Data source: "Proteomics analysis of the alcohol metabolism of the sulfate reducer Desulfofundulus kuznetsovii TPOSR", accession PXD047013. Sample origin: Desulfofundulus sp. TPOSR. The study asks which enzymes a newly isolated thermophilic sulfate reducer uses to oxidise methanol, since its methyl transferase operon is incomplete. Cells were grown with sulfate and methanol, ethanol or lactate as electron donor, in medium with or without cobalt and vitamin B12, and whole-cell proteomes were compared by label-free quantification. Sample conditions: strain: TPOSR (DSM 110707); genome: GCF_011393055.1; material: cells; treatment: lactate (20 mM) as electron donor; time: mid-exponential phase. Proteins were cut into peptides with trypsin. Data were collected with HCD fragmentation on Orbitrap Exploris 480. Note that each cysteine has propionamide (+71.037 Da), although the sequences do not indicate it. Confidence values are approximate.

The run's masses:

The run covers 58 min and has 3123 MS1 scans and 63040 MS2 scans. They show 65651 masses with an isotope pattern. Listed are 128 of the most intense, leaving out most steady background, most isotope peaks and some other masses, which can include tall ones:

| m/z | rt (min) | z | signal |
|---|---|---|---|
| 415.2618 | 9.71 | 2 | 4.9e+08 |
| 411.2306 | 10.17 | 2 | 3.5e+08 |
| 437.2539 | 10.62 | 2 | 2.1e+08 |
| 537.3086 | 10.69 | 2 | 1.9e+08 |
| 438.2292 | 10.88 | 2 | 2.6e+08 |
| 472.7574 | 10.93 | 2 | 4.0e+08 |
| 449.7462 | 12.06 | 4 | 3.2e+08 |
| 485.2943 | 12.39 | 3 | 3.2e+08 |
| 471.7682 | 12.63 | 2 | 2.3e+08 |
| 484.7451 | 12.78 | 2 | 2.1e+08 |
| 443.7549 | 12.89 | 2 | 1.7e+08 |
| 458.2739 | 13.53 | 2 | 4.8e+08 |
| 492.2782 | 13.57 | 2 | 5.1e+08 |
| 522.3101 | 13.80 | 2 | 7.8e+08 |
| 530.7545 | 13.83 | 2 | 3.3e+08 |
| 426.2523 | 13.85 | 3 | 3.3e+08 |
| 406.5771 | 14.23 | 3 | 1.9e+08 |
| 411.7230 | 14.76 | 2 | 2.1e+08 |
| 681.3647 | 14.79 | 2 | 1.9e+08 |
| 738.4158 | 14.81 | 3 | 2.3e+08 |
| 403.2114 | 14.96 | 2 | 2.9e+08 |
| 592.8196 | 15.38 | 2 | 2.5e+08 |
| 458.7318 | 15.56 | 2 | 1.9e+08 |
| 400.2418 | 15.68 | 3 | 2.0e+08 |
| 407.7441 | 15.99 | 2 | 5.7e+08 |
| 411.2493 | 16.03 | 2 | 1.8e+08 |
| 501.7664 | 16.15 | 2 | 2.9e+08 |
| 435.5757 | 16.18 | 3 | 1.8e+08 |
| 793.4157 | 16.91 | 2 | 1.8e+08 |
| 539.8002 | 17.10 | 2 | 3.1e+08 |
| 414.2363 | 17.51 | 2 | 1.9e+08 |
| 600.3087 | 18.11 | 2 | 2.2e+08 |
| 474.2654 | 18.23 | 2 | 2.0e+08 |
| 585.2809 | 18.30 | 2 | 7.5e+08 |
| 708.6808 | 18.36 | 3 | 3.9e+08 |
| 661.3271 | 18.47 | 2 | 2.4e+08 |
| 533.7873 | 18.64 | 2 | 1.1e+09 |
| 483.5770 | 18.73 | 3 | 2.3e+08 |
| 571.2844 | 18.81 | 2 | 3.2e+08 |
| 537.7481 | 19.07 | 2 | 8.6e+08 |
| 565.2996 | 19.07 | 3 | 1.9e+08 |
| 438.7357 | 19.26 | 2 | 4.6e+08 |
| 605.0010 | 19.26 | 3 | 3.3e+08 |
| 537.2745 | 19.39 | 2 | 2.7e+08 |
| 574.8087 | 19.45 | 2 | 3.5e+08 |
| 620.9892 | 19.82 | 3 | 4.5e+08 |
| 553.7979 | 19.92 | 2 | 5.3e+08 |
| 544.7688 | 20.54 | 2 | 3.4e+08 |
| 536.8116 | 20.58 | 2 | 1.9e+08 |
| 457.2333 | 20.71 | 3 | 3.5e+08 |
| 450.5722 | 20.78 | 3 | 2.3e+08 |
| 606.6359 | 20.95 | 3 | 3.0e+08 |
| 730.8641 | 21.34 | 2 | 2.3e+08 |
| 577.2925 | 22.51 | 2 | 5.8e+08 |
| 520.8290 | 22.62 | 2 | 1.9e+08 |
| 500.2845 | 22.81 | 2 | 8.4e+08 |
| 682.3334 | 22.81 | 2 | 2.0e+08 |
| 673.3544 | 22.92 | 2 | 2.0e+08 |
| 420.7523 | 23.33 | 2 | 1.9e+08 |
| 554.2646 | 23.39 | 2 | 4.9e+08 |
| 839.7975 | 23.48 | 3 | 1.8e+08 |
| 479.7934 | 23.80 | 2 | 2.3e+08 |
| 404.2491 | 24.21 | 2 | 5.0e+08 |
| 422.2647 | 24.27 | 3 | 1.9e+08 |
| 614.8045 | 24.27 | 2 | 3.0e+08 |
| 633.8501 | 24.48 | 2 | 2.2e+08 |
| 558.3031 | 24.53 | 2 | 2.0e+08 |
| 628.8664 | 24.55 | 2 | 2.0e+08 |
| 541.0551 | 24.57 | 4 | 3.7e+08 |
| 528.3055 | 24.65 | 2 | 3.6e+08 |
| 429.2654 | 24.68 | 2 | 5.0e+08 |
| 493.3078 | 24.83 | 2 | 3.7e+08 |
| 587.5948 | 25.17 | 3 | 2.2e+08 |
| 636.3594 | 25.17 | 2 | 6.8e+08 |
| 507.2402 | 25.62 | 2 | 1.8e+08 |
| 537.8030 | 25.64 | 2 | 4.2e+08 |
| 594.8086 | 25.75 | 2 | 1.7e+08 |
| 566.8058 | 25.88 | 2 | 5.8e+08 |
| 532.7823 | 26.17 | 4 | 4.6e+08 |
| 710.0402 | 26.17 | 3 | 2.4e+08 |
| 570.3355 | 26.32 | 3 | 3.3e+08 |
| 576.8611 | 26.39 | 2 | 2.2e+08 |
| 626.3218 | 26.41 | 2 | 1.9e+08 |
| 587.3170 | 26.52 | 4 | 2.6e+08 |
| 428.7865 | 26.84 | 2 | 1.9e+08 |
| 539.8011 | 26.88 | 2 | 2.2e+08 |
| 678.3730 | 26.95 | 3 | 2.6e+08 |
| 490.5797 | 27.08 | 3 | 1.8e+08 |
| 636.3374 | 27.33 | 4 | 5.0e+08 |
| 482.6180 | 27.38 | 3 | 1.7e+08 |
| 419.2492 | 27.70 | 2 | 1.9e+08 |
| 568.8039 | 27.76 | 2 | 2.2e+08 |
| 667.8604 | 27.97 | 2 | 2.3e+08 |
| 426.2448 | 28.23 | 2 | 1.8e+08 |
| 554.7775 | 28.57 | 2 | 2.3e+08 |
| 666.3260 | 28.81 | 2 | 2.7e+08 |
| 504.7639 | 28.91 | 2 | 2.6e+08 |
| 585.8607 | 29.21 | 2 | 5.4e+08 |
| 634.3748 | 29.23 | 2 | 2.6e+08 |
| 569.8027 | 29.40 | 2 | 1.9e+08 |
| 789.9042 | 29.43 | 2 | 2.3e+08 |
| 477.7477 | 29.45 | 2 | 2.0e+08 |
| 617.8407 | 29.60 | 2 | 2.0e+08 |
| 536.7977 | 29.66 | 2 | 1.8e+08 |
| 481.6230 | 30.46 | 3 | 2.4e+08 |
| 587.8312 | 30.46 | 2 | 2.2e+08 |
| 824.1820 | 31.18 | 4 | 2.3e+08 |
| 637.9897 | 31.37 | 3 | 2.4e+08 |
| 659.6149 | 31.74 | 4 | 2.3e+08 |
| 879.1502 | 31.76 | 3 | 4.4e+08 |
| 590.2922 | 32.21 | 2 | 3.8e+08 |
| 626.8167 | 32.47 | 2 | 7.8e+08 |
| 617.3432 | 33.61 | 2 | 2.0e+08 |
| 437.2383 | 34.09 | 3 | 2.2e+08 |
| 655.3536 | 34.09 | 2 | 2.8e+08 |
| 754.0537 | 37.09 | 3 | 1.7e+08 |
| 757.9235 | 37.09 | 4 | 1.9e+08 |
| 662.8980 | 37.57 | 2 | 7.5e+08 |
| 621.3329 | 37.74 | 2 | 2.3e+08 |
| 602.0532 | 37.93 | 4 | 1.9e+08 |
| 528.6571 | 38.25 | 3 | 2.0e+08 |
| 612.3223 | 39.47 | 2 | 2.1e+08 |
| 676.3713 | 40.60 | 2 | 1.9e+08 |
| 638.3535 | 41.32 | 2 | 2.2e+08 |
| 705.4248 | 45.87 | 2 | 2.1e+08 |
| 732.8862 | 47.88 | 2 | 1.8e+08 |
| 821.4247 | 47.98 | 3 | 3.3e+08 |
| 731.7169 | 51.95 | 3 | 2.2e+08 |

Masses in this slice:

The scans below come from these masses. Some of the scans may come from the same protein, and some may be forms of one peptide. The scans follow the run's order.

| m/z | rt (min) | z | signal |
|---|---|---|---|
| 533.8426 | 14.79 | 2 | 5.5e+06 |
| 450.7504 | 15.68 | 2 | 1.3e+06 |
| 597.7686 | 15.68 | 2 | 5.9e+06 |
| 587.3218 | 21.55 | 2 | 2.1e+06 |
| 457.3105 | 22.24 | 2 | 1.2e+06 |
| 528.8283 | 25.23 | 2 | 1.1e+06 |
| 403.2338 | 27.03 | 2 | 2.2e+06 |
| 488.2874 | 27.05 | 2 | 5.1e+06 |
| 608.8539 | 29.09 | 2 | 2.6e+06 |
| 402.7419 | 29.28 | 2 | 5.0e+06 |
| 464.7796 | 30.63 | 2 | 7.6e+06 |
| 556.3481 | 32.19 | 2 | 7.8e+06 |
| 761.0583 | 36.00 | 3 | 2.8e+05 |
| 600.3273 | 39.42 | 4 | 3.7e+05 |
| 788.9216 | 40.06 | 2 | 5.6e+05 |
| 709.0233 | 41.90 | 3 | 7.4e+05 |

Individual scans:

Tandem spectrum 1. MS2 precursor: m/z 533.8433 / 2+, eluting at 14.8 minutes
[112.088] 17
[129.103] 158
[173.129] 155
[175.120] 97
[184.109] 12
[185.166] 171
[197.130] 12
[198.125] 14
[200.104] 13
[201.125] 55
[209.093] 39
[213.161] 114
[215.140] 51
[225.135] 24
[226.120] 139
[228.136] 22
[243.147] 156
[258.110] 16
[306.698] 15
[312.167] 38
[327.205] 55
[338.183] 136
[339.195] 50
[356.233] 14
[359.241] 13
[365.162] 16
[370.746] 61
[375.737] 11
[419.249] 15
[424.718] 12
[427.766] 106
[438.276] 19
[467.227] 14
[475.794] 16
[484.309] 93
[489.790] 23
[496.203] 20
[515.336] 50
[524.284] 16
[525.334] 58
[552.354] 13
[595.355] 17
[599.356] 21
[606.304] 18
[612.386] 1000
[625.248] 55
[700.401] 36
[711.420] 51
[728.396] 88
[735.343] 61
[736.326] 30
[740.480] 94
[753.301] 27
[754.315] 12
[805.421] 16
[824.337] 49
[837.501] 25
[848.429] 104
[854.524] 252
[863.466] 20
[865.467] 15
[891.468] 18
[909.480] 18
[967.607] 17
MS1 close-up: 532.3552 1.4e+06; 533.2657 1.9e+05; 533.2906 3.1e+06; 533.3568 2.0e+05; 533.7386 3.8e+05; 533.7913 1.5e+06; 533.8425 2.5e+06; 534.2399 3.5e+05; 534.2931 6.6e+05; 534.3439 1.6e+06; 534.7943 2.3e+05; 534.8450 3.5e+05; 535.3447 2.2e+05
Shortlist:
1) VLNKPGVLAR - 99%
Peak assignments: {"y6": 612.386, "y8": 854.524, "a2": 185.166, "int NK": 243.147, "b2": 213.161, "y8²⁺": 427.766, "y1": 175.120, "y7": 740.480, "y9²⁺": 484.309, "y7²⁺": 370.746, "prec-NH3²⁺": 525.334, "b3": 327.205, "y5": 515.336, "y8-NH3": 837.501, "int LN": 228.136, "b4-NH3": 438.276, "y9": 967.607, "y6-NH3": 595.355, "immonium R-NH3": 112.088, "y9-NH3²⁺": 475.794, "y8-NH3²⁺": 419.249, "y6²⁺": 306.698, "int LNK": 356.233, "y3": 359.241, "b5": 552.354}

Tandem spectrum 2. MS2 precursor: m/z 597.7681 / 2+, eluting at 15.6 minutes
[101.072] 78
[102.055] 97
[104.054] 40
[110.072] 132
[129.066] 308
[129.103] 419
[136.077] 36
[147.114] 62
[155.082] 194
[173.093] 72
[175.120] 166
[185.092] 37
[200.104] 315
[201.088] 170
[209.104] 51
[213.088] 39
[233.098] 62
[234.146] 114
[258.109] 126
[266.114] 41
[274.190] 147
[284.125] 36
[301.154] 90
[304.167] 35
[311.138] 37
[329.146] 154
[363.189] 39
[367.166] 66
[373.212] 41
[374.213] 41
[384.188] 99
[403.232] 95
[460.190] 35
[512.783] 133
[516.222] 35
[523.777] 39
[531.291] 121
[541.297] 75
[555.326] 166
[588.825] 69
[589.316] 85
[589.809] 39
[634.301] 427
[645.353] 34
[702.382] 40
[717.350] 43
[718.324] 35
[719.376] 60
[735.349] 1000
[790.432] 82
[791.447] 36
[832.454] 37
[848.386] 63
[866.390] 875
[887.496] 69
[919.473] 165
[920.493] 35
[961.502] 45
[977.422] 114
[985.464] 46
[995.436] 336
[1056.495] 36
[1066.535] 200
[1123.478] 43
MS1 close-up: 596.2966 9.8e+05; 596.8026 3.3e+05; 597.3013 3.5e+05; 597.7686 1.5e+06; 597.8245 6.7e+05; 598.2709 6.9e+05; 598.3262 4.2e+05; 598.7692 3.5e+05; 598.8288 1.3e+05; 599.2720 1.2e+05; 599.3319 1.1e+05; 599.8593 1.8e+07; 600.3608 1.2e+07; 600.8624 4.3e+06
Shortlist: unknown
Several fragments fit a peptide of similar m/z: KFESAGVIESK [z=2] - y1 147.114, y2 234.146, y3 363.189, b7 719.376, y8 790.432, b8 832.454, y9 919.473, b9 961.502, y10 1066.535

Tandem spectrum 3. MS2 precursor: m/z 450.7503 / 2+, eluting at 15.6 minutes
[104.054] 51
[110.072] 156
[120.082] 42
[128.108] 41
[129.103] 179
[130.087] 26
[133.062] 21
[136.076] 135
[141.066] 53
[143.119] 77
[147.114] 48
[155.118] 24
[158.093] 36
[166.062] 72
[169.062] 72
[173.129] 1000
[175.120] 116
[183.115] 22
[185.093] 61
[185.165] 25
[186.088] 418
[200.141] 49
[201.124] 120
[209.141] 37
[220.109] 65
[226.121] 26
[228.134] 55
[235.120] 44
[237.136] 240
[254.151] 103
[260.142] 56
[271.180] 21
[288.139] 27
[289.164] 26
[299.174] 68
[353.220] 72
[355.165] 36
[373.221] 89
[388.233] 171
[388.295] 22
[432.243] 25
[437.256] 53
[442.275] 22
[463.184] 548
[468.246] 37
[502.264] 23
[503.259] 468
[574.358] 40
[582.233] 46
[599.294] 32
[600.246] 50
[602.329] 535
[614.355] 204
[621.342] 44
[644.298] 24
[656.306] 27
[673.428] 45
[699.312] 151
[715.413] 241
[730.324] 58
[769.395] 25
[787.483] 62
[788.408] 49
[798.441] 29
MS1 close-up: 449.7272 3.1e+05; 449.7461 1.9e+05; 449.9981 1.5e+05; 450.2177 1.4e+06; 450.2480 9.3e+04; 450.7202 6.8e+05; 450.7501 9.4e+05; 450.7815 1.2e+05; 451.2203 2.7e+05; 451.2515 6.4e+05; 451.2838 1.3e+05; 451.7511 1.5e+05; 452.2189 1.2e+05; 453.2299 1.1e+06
Shortlist:
1) ANIVDVNR - 99%
Peak assignments: {"y5": 602.329, "y4": 503.259, "b2": 186.088, "y6": 715.413, "y3": 388.233, "y1": 175.120, "b2-NH3": 169.062, "b3": 299.174, "a2": 158.093, "y2": 289.164, "a3": 271.180}

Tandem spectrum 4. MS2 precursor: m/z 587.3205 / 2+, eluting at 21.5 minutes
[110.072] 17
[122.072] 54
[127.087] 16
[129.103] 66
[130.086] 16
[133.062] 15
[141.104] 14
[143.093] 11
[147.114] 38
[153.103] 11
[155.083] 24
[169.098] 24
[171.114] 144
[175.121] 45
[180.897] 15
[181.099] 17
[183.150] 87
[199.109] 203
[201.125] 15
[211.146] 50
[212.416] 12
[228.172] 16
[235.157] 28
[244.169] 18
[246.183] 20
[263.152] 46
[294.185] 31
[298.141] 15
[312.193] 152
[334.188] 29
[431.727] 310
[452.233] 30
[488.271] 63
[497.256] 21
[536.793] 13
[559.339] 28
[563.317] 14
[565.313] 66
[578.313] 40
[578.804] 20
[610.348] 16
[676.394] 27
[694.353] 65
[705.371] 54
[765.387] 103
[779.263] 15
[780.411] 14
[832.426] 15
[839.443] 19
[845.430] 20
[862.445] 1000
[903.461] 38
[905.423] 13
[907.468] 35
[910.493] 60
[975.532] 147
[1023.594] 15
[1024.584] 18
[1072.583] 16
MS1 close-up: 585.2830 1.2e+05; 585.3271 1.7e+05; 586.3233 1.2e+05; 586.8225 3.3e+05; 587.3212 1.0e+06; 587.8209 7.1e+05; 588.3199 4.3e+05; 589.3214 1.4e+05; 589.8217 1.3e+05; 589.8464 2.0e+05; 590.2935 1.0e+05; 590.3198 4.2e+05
Shortlist:
1) TPLPAEQVYR - 99%
Peak assignments: {"y7": 862.445, "y7²⁺": 431.727, "b2": 199.109, "b3": 312.193, "y8": 975.532, "a2": 171.114, "y6": 765.387, "int PL-CO": 183.150, "y4": 565.313, "y5": 694.353, "y8²⁺": 488.271, "int PL": 211.146, "y1": 175.121, "prec-H2O²⁺": 578.313, "b3-H2O": 294.185, "int PA": 169.098, "y7-NH3": 845.430, "prec-NH3²⁺": 578.804, "b2-H2O": 181.099, "y9": 1072.583, "int PAE": 298.141, "int PA-CO": 141.104, "y9²⁺": 536.793}

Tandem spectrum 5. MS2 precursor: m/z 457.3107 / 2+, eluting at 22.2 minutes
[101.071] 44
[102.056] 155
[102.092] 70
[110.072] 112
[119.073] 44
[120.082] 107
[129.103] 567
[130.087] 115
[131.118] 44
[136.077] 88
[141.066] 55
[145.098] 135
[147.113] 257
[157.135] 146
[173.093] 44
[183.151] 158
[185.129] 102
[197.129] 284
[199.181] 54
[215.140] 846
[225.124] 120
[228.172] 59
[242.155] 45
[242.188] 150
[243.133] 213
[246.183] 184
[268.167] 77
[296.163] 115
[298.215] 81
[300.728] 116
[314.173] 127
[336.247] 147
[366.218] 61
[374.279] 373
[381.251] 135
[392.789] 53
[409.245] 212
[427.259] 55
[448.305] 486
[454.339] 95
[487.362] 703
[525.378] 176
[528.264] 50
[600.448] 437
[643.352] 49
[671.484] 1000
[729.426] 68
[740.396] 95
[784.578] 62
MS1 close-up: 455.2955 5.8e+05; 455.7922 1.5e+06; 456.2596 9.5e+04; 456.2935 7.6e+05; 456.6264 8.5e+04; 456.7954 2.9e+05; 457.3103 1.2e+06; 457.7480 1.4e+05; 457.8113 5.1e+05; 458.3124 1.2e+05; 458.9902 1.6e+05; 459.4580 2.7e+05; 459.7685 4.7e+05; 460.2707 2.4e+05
Shortlist:
1) ELALIKVK - 99%
Peak assignments: {"y6": 671.484, "a2": 215.140, "y4": 487.362, "y1-H2O": 129.103, "prec-H2O²⁺": 448.305, "y5": 600.448, "y3": 374.279, "y1": 147.113, "b2": 243.133, "b4-H2O": 409.245, "y2": 246.183, "a1": 102.056, "int IK": 242.188, "y6²⁺": 336.247, "int LA-CO": 157.135, "b3": 314.173, "b2-H2O": 225.124, "y5²⁺": 300.728, "b3-H2O": 296.163, "y1-NH3": 130.087, "int LA": 185.129, "int LIKV": 454.339, "int LAL": 298.215, "y7": 784.578, "y2-H2O": 228.172, "b4": 427.259, "y7²⁺": 392.789}

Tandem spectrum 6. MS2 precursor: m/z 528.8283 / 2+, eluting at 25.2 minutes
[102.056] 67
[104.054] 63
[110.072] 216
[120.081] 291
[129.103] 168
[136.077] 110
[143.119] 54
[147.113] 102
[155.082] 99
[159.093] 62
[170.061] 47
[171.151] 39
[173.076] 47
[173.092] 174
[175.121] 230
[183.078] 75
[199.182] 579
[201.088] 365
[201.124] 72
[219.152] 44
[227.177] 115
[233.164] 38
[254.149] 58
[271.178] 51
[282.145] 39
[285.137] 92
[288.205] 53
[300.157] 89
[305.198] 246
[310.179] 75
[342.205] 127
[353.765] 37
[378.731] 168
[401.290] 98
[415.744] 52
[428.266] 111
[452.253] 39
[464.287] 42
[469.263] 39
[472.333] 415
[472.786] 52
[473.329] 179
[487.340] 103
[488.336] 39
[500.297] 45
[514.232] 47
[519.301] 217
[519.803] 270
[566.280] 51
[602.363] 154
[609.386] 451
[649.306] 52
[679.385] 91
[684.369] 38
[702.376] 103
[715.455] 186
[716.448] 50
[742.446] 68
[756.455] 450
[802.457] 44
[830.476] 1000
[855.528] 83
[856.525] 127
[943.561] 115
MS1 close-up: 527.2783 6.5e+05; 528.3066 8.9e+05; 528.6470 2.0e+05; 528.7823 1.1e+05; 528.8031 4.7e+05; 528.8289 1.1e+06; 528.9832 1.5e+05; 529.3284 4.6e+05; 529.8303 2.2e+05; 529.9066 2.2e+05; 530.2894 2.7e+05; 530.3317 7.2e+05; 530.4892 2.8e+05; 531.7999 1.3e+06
Shortlist:
1) LIDLDAIRK - 99%
Peak assignments: {"y7": 830.476, "a2": 199.182, "y6": 715.455, "y1-H2O": 129.103, "y5": 602.363, "b3": 342.205, "b2": 227.177, "y8": 943.561, "y4": 487.340, "y1": 147.113, "y7²⁺": 415.744}
Another precursor seems to contribute: EAVFHAILR [z=2] - y1 175.121, b2 201.088, y2 288.205, b3 300.157, y3 401.290, y5 609.386, y6 756.455, y7 855.528

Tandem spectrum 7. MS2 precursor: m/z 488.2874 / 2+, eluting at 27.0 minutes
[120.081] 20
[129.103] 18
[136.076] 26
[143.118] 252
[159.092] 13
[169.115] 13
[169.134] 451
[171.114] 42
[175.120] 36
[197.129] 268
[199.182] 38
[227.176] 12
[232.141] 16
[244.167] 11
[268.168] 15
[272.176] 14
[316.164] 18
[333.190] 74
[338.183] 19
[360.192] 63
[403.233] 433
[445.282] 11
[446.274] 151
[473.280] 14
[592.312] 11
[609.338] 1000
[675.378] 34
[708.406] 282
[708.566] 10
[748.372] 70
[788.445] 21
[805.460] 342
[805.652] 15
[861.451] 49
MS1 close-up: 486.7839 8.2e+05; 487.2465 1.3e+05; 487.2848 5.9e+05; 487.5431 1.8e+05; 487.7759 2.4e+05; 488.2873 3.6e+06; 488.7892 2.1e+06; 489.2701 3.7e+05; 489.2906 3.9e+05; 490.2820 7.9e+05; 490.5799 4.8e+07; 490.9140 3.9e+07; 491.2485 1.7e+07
Shortlist:
1) GIPVYLTGR - 99%
Peak assignments: {"y5": 609.338, "int PV-CO": 169.134, "y7²⁺": 403.233, "y7": 805.460, "y6": 708.406, "int PV": 197.129, "a2": 143.118, "y4": 446.274, "y3": 333.190, "int PVY": 360.192, "b2": 171.114, "y1": 175.120, "immonium Y": 136.076, "y3-NH3": 316.164, "y2": 232.141, "b3": 268.168, "int IPVY": 473.280, "y5-NH3": 592.312}

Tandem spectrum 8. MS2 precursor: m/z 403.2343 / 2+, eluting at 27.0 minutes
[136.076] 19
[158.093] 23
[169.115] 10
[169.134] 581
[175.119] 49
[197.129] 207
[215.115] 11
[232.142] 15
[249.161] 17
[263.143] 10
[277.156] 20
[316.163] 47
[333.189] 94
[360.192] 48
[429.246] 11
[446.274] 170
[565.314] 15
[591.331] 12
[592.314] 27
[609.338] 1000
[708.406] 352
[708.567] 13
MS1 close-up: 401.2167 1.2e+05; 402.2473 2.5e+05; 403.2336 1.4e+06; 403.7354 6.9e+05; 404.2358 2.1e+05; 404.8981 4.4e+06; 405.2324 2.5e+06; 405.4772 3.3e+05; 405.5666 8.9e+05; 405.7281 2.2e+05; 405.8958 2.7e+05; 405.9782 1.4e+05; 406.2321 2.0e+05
Against scan 7, this peptide measures about 170.11 Da lighter. The two peak together, so the shorter may have broken off the longer in the ion source. Shared peaks include that scan's y1, y2, y3, y4, y5 and y6.
Shortlist:
1) PVYLTGR - 99%
Peak assignments: {"y5": 609.338, "a2": 169.134, "y6": 708.406, "b2": 197.129, "y4": 446.274, "y3": 333.189, "y1": 175.119, "b3": 360.192, "y3-NH3": 316.163, "y5-NH3": 592.314, "y1-NH3": 158.093, "int YL": 277.156, "immonium Y": 136.076, "int YL-CO": 249.161, "y2": 232.142, "y5-H2O": 591.331, "y4-NH3": 429.246, "y2-NH3": 215.115}

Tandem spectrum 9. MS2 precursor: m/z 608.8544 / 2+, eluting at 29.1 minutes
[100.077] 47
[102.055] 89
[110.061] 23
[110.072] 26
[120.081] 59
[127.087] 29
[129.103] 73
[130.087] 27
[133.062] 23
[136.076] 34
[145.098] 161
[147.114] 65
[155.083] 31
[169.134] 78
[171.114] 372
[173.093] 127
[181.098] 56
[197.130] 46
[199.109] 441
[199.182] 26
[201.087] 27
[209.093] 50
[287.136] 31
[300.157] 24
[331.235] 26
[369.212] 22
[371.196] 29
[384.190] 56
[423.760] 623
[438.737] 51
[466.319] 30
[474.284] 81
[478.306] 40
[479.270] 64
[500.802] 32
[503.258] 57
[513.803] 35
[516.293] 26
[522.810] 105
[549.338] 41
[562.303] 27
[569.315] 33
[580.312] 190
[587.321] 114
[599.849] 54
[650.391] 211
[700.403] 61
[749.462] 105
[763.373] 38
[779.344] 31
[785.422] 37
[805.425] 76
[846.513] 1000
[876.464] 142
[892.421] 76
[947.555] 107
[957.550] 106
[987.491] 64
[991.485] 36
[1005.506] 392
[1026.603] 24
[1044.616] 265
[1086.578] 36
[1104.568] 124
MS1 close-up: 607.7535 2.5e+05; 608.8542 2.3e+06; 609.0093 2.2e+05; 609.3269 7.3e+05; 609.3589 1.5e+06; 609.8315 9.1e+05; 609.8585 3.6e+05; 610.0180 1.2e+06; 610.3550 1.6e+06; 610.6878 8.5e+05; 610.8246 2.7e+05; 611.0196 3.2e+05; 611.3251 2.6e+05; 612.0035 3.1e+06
Shortlist:
1) ATPTPVTAFAIK - 99%
Peak assignments: {"y8": 846.513, "y8²⁺": 423.760, "int TP": 199.109, "int TP-CO": 171.114, "y10": 1044.616, "y6": 650.391, "a2": 145.098, "b2": 173.093, "int PVTAFA": 587.321, "y9": 947.555, "y7": 749.462, "y10²⁺": 522.810, "y9²⁺": 474.284, "int PV-CO": 169.134, "y1-H2O": 129.103, "y1": 147.114, "immonium F": 120.081, "int TP-H2O": 181.098, "prec-H2O²⁺": 599.849, "int PV": 197.130, "y5": 549.338, "y4": 478.306, "y10-H2O²⁺": 513.803, "b2-H2O": 155.083, "b4": 371.196, "y1-NH3": 130.087, "y3": 331.235, "y10-H2O": 1026.603, "int TPT": 300.157, "int PVTA": 369.212}

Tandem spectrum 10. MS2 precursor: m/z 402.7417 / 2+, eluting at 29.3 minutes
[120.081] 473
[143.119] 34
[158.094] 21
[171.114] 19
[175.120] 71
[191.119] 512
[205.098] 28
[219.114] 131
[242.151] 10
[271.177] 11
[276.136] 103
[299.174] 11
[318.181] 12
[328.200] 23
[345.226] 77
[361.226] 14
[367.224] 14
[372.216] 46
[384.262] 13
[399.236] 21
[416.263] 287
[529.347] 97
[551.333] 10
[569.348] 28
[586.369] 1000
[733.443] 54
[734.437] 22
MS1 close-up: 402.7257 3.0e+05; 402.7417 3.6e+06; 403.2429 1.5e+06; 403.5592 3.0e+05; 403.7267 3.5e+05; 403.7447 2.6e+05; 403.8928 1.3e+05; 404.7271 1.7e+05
Shortlist:
1) AFGLAGLR - 99%
Peak assignments: {"y6": 586.369, "a2": 191.119, "immonium F": 120.081, "y4": 416.263, "b2": 219.114, "b3": 276.136, "y5": 529.347, "y3": 345.226, "y1": 175.120, "y7": 733.443, "int GL-CO": 143.119, "y6-NH3": 569.348, "int FG": 205.098, "y3-NH3": 328.200, "y1-NH3": 158.094, "y4-NH3": 399.236, "int GL": 171.114, "y7²⁺": 367.224, "int FGL": 318.181, "int GLAG": 299.174, "y2-NH3": 271.177, "int GLA": 242.151}

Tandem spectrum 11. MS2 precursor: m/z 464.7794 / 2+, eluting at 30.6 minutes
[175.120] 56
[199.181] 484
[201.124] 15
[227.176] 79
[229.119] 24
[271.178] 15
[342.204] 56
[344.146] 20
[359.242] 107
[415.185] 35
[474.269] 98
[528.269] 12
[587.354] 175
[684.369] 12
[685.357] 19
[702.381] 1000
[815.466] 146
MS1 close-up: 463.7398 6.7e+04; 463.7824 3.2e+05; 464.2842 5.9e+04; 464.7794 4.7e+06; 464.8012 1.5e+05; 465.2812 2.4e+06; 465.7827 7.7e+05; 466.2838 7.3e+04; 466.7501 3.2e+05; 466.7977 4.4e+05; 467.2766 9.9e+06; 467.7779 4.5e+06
Relative to scan 6, the neutral mass is about 128.10 Da lighter. Recurring here: scan 6's b2 and b3. Moved by the same mass: that scan's y4 to 359.242 (y3 here), y5 to 474.269 (y4 here), y6 to 587.354 (y5 here), y7 to 702.381 (y6 here), y8 to 815.466 (y7 here).
Shortlist:
1) LIDLDAIR - 99%
Peak assignments: {"y6": 702.381, "a2": 199.181, "y5": 587.354, "y7": 815.466, "y3": 359.242, "y4": 474.269, "b2": 227.176, "y1": 175.120, "b3": 342.204, "int DLDA": 415.185, "int ID": 229.119, "int DLD": 344.146, "y6-NH3": 685.357, "int ID-CO": 201.124, "y2-NH3": 271.178, "y6-H2O": 684.369}

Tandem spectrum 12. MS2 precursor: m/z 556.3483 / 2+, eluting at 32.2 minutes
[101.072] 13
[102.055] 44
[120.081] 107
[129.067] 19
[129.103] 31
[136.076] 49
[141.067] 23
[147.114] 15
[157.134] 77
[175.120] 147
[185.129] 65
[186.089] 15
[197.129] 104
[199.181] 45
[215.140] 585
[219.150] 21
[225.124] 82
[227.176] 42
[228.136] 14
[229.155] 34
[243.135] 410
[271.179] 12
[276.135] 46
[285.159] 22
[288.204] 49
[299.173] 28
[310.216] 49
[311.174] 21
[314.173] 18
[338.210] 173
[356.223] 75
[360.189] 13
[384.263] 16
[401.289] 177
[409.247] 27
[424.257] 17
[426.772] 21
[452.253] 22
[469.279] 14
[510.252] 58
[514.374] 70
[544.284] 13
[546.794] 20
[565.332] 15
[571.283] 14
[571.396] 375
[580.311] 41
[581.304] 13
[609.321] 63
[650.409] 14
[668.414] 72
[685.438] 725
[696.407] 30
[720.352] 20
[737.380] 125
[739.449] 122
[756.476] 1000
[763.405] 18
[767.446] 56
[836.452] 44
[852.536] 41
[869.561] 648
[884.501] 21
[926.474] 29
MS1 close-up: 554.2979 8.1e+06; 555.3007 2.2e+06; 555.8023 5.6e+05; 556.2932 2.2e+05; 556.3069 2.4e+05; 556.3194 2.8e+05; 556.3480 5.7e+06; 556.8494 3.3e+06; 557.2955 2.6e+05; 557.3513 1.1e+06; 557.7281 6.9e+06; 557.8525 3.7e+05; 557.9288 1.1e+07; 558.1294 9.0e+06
Shortlist:
1) ELLANGILIR - 99%
Peak assignments: {"y7": 756.476, "y6": 685.438, "y8": 869.561, "a2": 215.140, "b2": 243.135, "y5": 571.396, "y3": 401.289, "b3-H2O": 338.210, "y1": 175.120, "y7-NH3": 739.449, "b2-H2O": 225.124, "int LA-CO": 157.134, "b3": 356.223, "y6-NH3": 668.414, "y4": 514.374, "int LA": 185.129, "y2": 288.204, "int LL-CO": 199.181, "a1": 102.055, "int LL": 227.176, "b6-H2O": 580.311, "y8-NH3": 852.536, "int LAN": 299.173, "b4-H2O": 409.247, "int NGI": 285.159, "y8-NH3²⁺": 426.772, "y3-NH3": 384.263, "int AN": 186.089, "y2-NH3": 271.179}

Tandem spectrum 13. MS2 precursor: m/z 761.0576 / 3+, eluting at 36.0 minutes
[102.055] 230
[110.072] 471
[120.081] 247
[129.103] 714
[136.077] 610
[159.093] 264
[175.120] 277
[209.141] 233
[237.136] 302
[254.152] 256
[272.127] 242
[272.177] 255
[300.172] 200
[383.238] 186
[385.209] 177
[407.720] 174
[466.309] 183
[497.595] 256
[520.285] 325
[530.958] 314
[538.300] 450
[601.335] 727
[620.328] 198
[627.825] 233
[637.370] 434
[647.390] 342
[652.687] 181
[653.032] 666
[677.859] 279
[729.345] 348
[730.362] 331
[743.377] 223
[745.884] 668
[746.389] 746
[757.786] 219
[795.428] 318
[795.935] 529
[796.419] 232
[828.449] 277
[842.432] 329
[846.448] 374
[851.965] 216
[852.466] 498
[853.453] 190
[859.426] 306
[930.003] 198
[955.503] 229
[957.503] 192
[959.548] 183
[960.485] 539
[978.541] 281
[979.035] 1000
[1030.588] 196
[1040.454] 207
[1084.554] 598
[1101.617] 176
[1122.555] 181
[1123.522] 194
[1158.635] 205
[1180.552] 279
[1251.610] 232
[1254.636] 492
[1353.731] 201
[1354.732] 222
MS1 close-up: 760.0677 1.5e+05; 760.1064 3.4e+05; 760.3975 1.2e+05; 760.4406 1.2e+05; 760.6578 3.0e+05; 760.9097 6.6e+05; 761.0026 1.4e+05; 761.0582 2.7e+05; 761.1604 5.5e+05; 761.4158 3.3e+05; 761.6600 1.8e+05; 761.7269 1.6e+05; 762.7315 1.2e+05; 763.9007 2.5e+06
Shortlist:
1) RVFNIESIAAGYTEEPDITR - 90%
Peak assignments: {"y5": 601.335, "immonium Y": 136.077, "y8": 960.485, "b7": 846.448, "y6": 730.362, "y7": 859.426, "y10": 1180.552, "b7-H2O": 828.449, "y1": 175.120, "immonium F": 120.081, "y11": 1251.610, "immonium E": 102.055, "b11": 1158.635, "b9": 1030.588, "y9": 1123.522, "b8": 959.548, "b10": 1101.617}

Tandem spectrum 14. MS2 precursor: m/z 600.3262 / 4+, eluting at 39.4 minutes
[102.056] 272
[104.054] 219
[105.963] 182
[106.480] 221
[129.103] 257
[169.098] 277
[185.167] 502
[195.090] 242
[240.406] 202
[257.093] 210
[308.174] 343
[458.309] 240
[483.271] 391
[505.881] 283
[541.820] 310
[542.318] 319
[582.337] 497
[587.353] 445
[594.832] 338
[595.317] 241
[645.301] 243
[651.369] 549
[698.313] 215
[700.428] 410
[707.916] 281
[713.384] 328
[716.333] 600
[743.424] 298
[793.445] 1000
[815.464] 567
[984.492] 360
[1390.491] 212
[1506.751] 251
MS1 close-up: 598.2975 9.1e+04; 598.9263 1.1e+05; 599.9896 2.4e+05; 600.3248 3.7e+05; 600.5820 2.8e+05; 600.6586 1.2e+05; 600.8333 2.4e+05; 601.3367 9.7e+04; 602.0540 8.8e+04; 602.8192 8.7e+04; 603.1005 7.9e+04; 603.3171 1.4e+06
Shortlist:
1) GHIPEKDGILAGLLAAEMVAAHGK - 90%
Peak assignments: {"b13²⁺": 651.369, "y6": 582.337, "y5": 483.271, "y10": 984.492, "b3": 308.174, "b12²⁺": 594.832, "y7": 713.384, "b15²⁺": 743.424, "b14²⁺": 707.916, "immonium E": 102.056, "y1-H2O": 129.103, "b2": 195.090, "immonium M": 104.054}

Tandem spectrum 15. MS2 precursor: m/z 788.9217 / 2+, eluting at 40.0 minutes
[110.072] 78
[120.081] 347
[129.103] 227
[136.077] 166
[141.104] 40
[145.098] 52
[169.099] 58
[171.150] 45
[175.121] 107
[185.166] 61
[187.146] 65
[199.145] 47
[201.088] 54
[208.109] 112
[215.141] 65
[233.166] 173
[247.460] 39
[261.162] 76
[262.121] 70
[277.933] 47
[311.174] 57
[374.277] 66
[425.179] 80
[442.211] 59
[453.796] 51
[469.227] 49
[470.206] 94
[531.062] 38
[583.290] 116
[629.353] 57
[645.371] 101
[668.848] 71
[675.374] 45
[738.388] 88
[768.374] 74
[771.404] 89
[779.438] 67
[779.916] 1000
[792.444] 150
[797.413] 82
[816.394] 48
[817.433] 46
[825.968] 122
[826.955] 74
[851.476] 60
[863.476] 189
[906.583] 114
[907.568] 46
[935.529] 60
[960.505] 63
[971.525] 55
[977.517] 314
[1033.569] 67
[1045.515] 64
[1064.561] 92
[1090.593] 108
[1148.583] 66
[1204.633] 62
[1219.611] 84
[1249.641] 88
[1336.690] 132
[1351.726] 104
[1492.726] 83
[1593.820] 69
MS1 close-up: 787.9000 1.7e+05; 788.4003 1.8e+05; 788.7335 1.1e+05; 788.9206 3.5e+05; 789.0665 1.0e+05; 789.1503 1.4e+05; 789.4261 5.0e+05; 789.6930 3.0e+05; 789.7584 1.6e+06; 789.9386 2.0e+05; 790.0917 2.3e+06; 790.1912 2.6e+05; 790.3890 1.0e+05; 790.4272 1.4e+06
Shortlist:
1) QPFNLNAFSQLAAR - 99%
Peak assignments: {"prec-H2O²⁺": 779.916, "immonium F": 120.081, "y9": 977.517, "y8": 863.476, "y7": 792.444, "b5-NH3": 583.290, "b2-H2O": 208.109, "y10": 1090.593, "y1": 175.121, "y12": 1351.726, "y6": 645.371, "b4-NH3": 470.206, "b7-NH3": 768.374, "int FN": 262.121, "y9-NH3": 960.505, "y11": 1204.633, "b4-H2O": 469.227}

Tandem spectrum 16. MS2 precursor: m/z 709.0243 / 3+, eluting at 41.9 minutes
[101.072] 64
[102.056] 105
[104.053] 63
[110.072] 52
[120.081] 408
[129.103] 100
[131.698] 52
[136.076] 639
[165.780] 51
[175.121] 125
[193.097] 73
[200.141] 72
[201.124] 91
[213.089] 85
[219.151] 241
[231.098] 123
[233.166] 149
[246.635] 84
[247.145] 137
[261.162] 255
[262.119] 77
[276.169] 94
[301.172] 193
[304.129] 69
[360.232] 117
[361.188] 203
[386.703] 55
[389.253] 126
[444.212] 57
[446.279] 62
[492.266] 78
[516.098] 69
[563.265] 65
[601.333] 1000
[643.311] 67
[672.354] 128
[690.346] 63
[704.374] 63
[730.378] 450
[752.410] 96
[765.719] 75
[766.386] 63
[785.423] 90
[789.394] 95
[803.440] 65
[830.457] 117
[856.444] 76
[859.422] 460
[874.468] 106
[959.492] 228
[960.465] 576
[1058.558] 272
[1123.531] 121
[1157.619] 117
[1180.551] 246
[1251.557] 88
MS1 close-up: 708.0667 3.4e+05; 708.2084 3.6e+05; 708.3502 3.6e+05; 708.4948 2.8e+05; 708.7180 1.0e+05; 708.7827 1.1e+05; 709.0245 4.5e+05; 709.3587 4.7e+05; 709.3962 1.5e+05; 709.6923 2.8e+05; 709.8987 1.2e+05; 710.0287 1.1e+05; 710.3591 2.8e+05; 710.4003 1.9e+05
Against scan 13, the neutral mass is about 156.10 Da lighter. The peaks in common include that scan's y1, y5, y6, y7, y8, y9 and y10. Moved by the same mass: scan 13's b7 to 690.346 (b6 here), b8 to 803.440 (b7 here), b9 to 874.468 (b8 here).
Shortlist:
1) VFNIESIAAGYTEEPDITR - 99%
Peak assignments: {"y5": 601.333, "immonium Y": 136.076, "y8": 960.465, "y7": 859.422, "y6": 730.378, "immonium F": 120.081, "y10": 1180.551, "a2": 219.151, "b3": 361.188, "y5²⁺": 301.172, "b2": 247.145, "y3": 389.253, "y1": 175.121, "int TE": 231.098, "y9": 1123.531, "b8": 874.468, "immonium E": 102.056, "y2": 276.169, "int SI": 201.124, "b7-H2O": 785.423, "int PD": 213.089, "int FN": 262.119, "b7": 803.440, "b6": 690.346, "int NIES": 444.212}

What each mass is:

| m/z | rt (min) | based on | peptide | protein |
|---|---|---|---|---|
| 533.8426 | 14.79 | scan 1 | VLNKPGVLAR | Acetolactate synthase small subunit (A0A1M6JL77) |
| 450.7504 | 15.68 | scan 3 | ANIVDVNR | Acetolactate synthase small subunit (A0A1M6JL77) |
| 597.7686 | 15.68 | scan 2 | unassigned | - |
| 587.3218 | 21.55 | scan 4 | TPLPAEQVYR | hisC |
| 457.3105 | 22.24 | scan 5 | ELALIKVK | Acetolactate synthase small subunit (A0A1M6JL77) |
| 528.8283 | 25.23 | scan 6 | LIDLDAIRK | Phosphoglucomutase (A0A1M6I1P1) |
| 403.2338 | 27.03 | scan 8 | PVYLTGR | Phosphoglucomutase (A0A1M6I1P1) |
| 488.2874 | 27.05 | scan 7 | GIPVYLTGR | Phosphoglucomutase (A0A1M6I1P1) |
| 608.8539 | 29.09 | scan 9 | ATPTPVTAFAIK | Phosphoglucomutase (A0A1M6I1P1) |
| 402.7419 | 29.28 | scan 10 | AFGLAGLR | hisC |
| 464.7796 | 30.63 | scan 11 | LIDLDAIR | Phosphoglucomutase (A0A1M6I1P1) |
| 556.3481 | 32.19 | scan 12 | ELLANGILIR | hisC |
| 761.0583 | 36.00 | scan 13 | RVFNIESIAAGYTEEPDITR | Acetolactate synthase small subunit (A0A1M6JL77) |
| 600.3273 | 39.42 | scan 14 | GHIPEKDGILAGLLAAEMVAAHGK | Phosphoglucomutase (A0A1M6I1P1) |
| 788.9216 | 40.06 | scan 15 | QPFNLNAFSQLAAR | hisC |
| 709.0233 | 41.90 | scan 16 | VFNIESIAAGYTEEPDITR | Acetolactate synthase small subunit (A0A1M6JL77) |

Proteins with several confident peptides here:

- Scans 1, 3, 5, 13 and 16: 5 peptides of Acetolactate synthase small subunit (SAMN02745219_02641, A0A1M6JL77, Desulfofundulus thermosubterraneus). These scans cover residues 9-18, 26-45, 85-92 and 110-117 of its 167 residues.
- Scans 4, 10, 12 and 15: 4 peptides of Histidinol-phosphate aminotransferase (hisC, A0A1M6IUU5, Desulfofundulus thermosubterraneus). These scans cover residues 218-225, 244-257 and 304-323 of its 357 residues.
- Scans 6, 7, 8, 9, 11 and 14: 6 peptides of Phosphoglucomutase (SAMN02745219_02185, A0A1M6I1P1, Desulfofundulus thermosubterraneus). These scans cover residues 71-91, 172-180 and 344-367 of its 472 residues.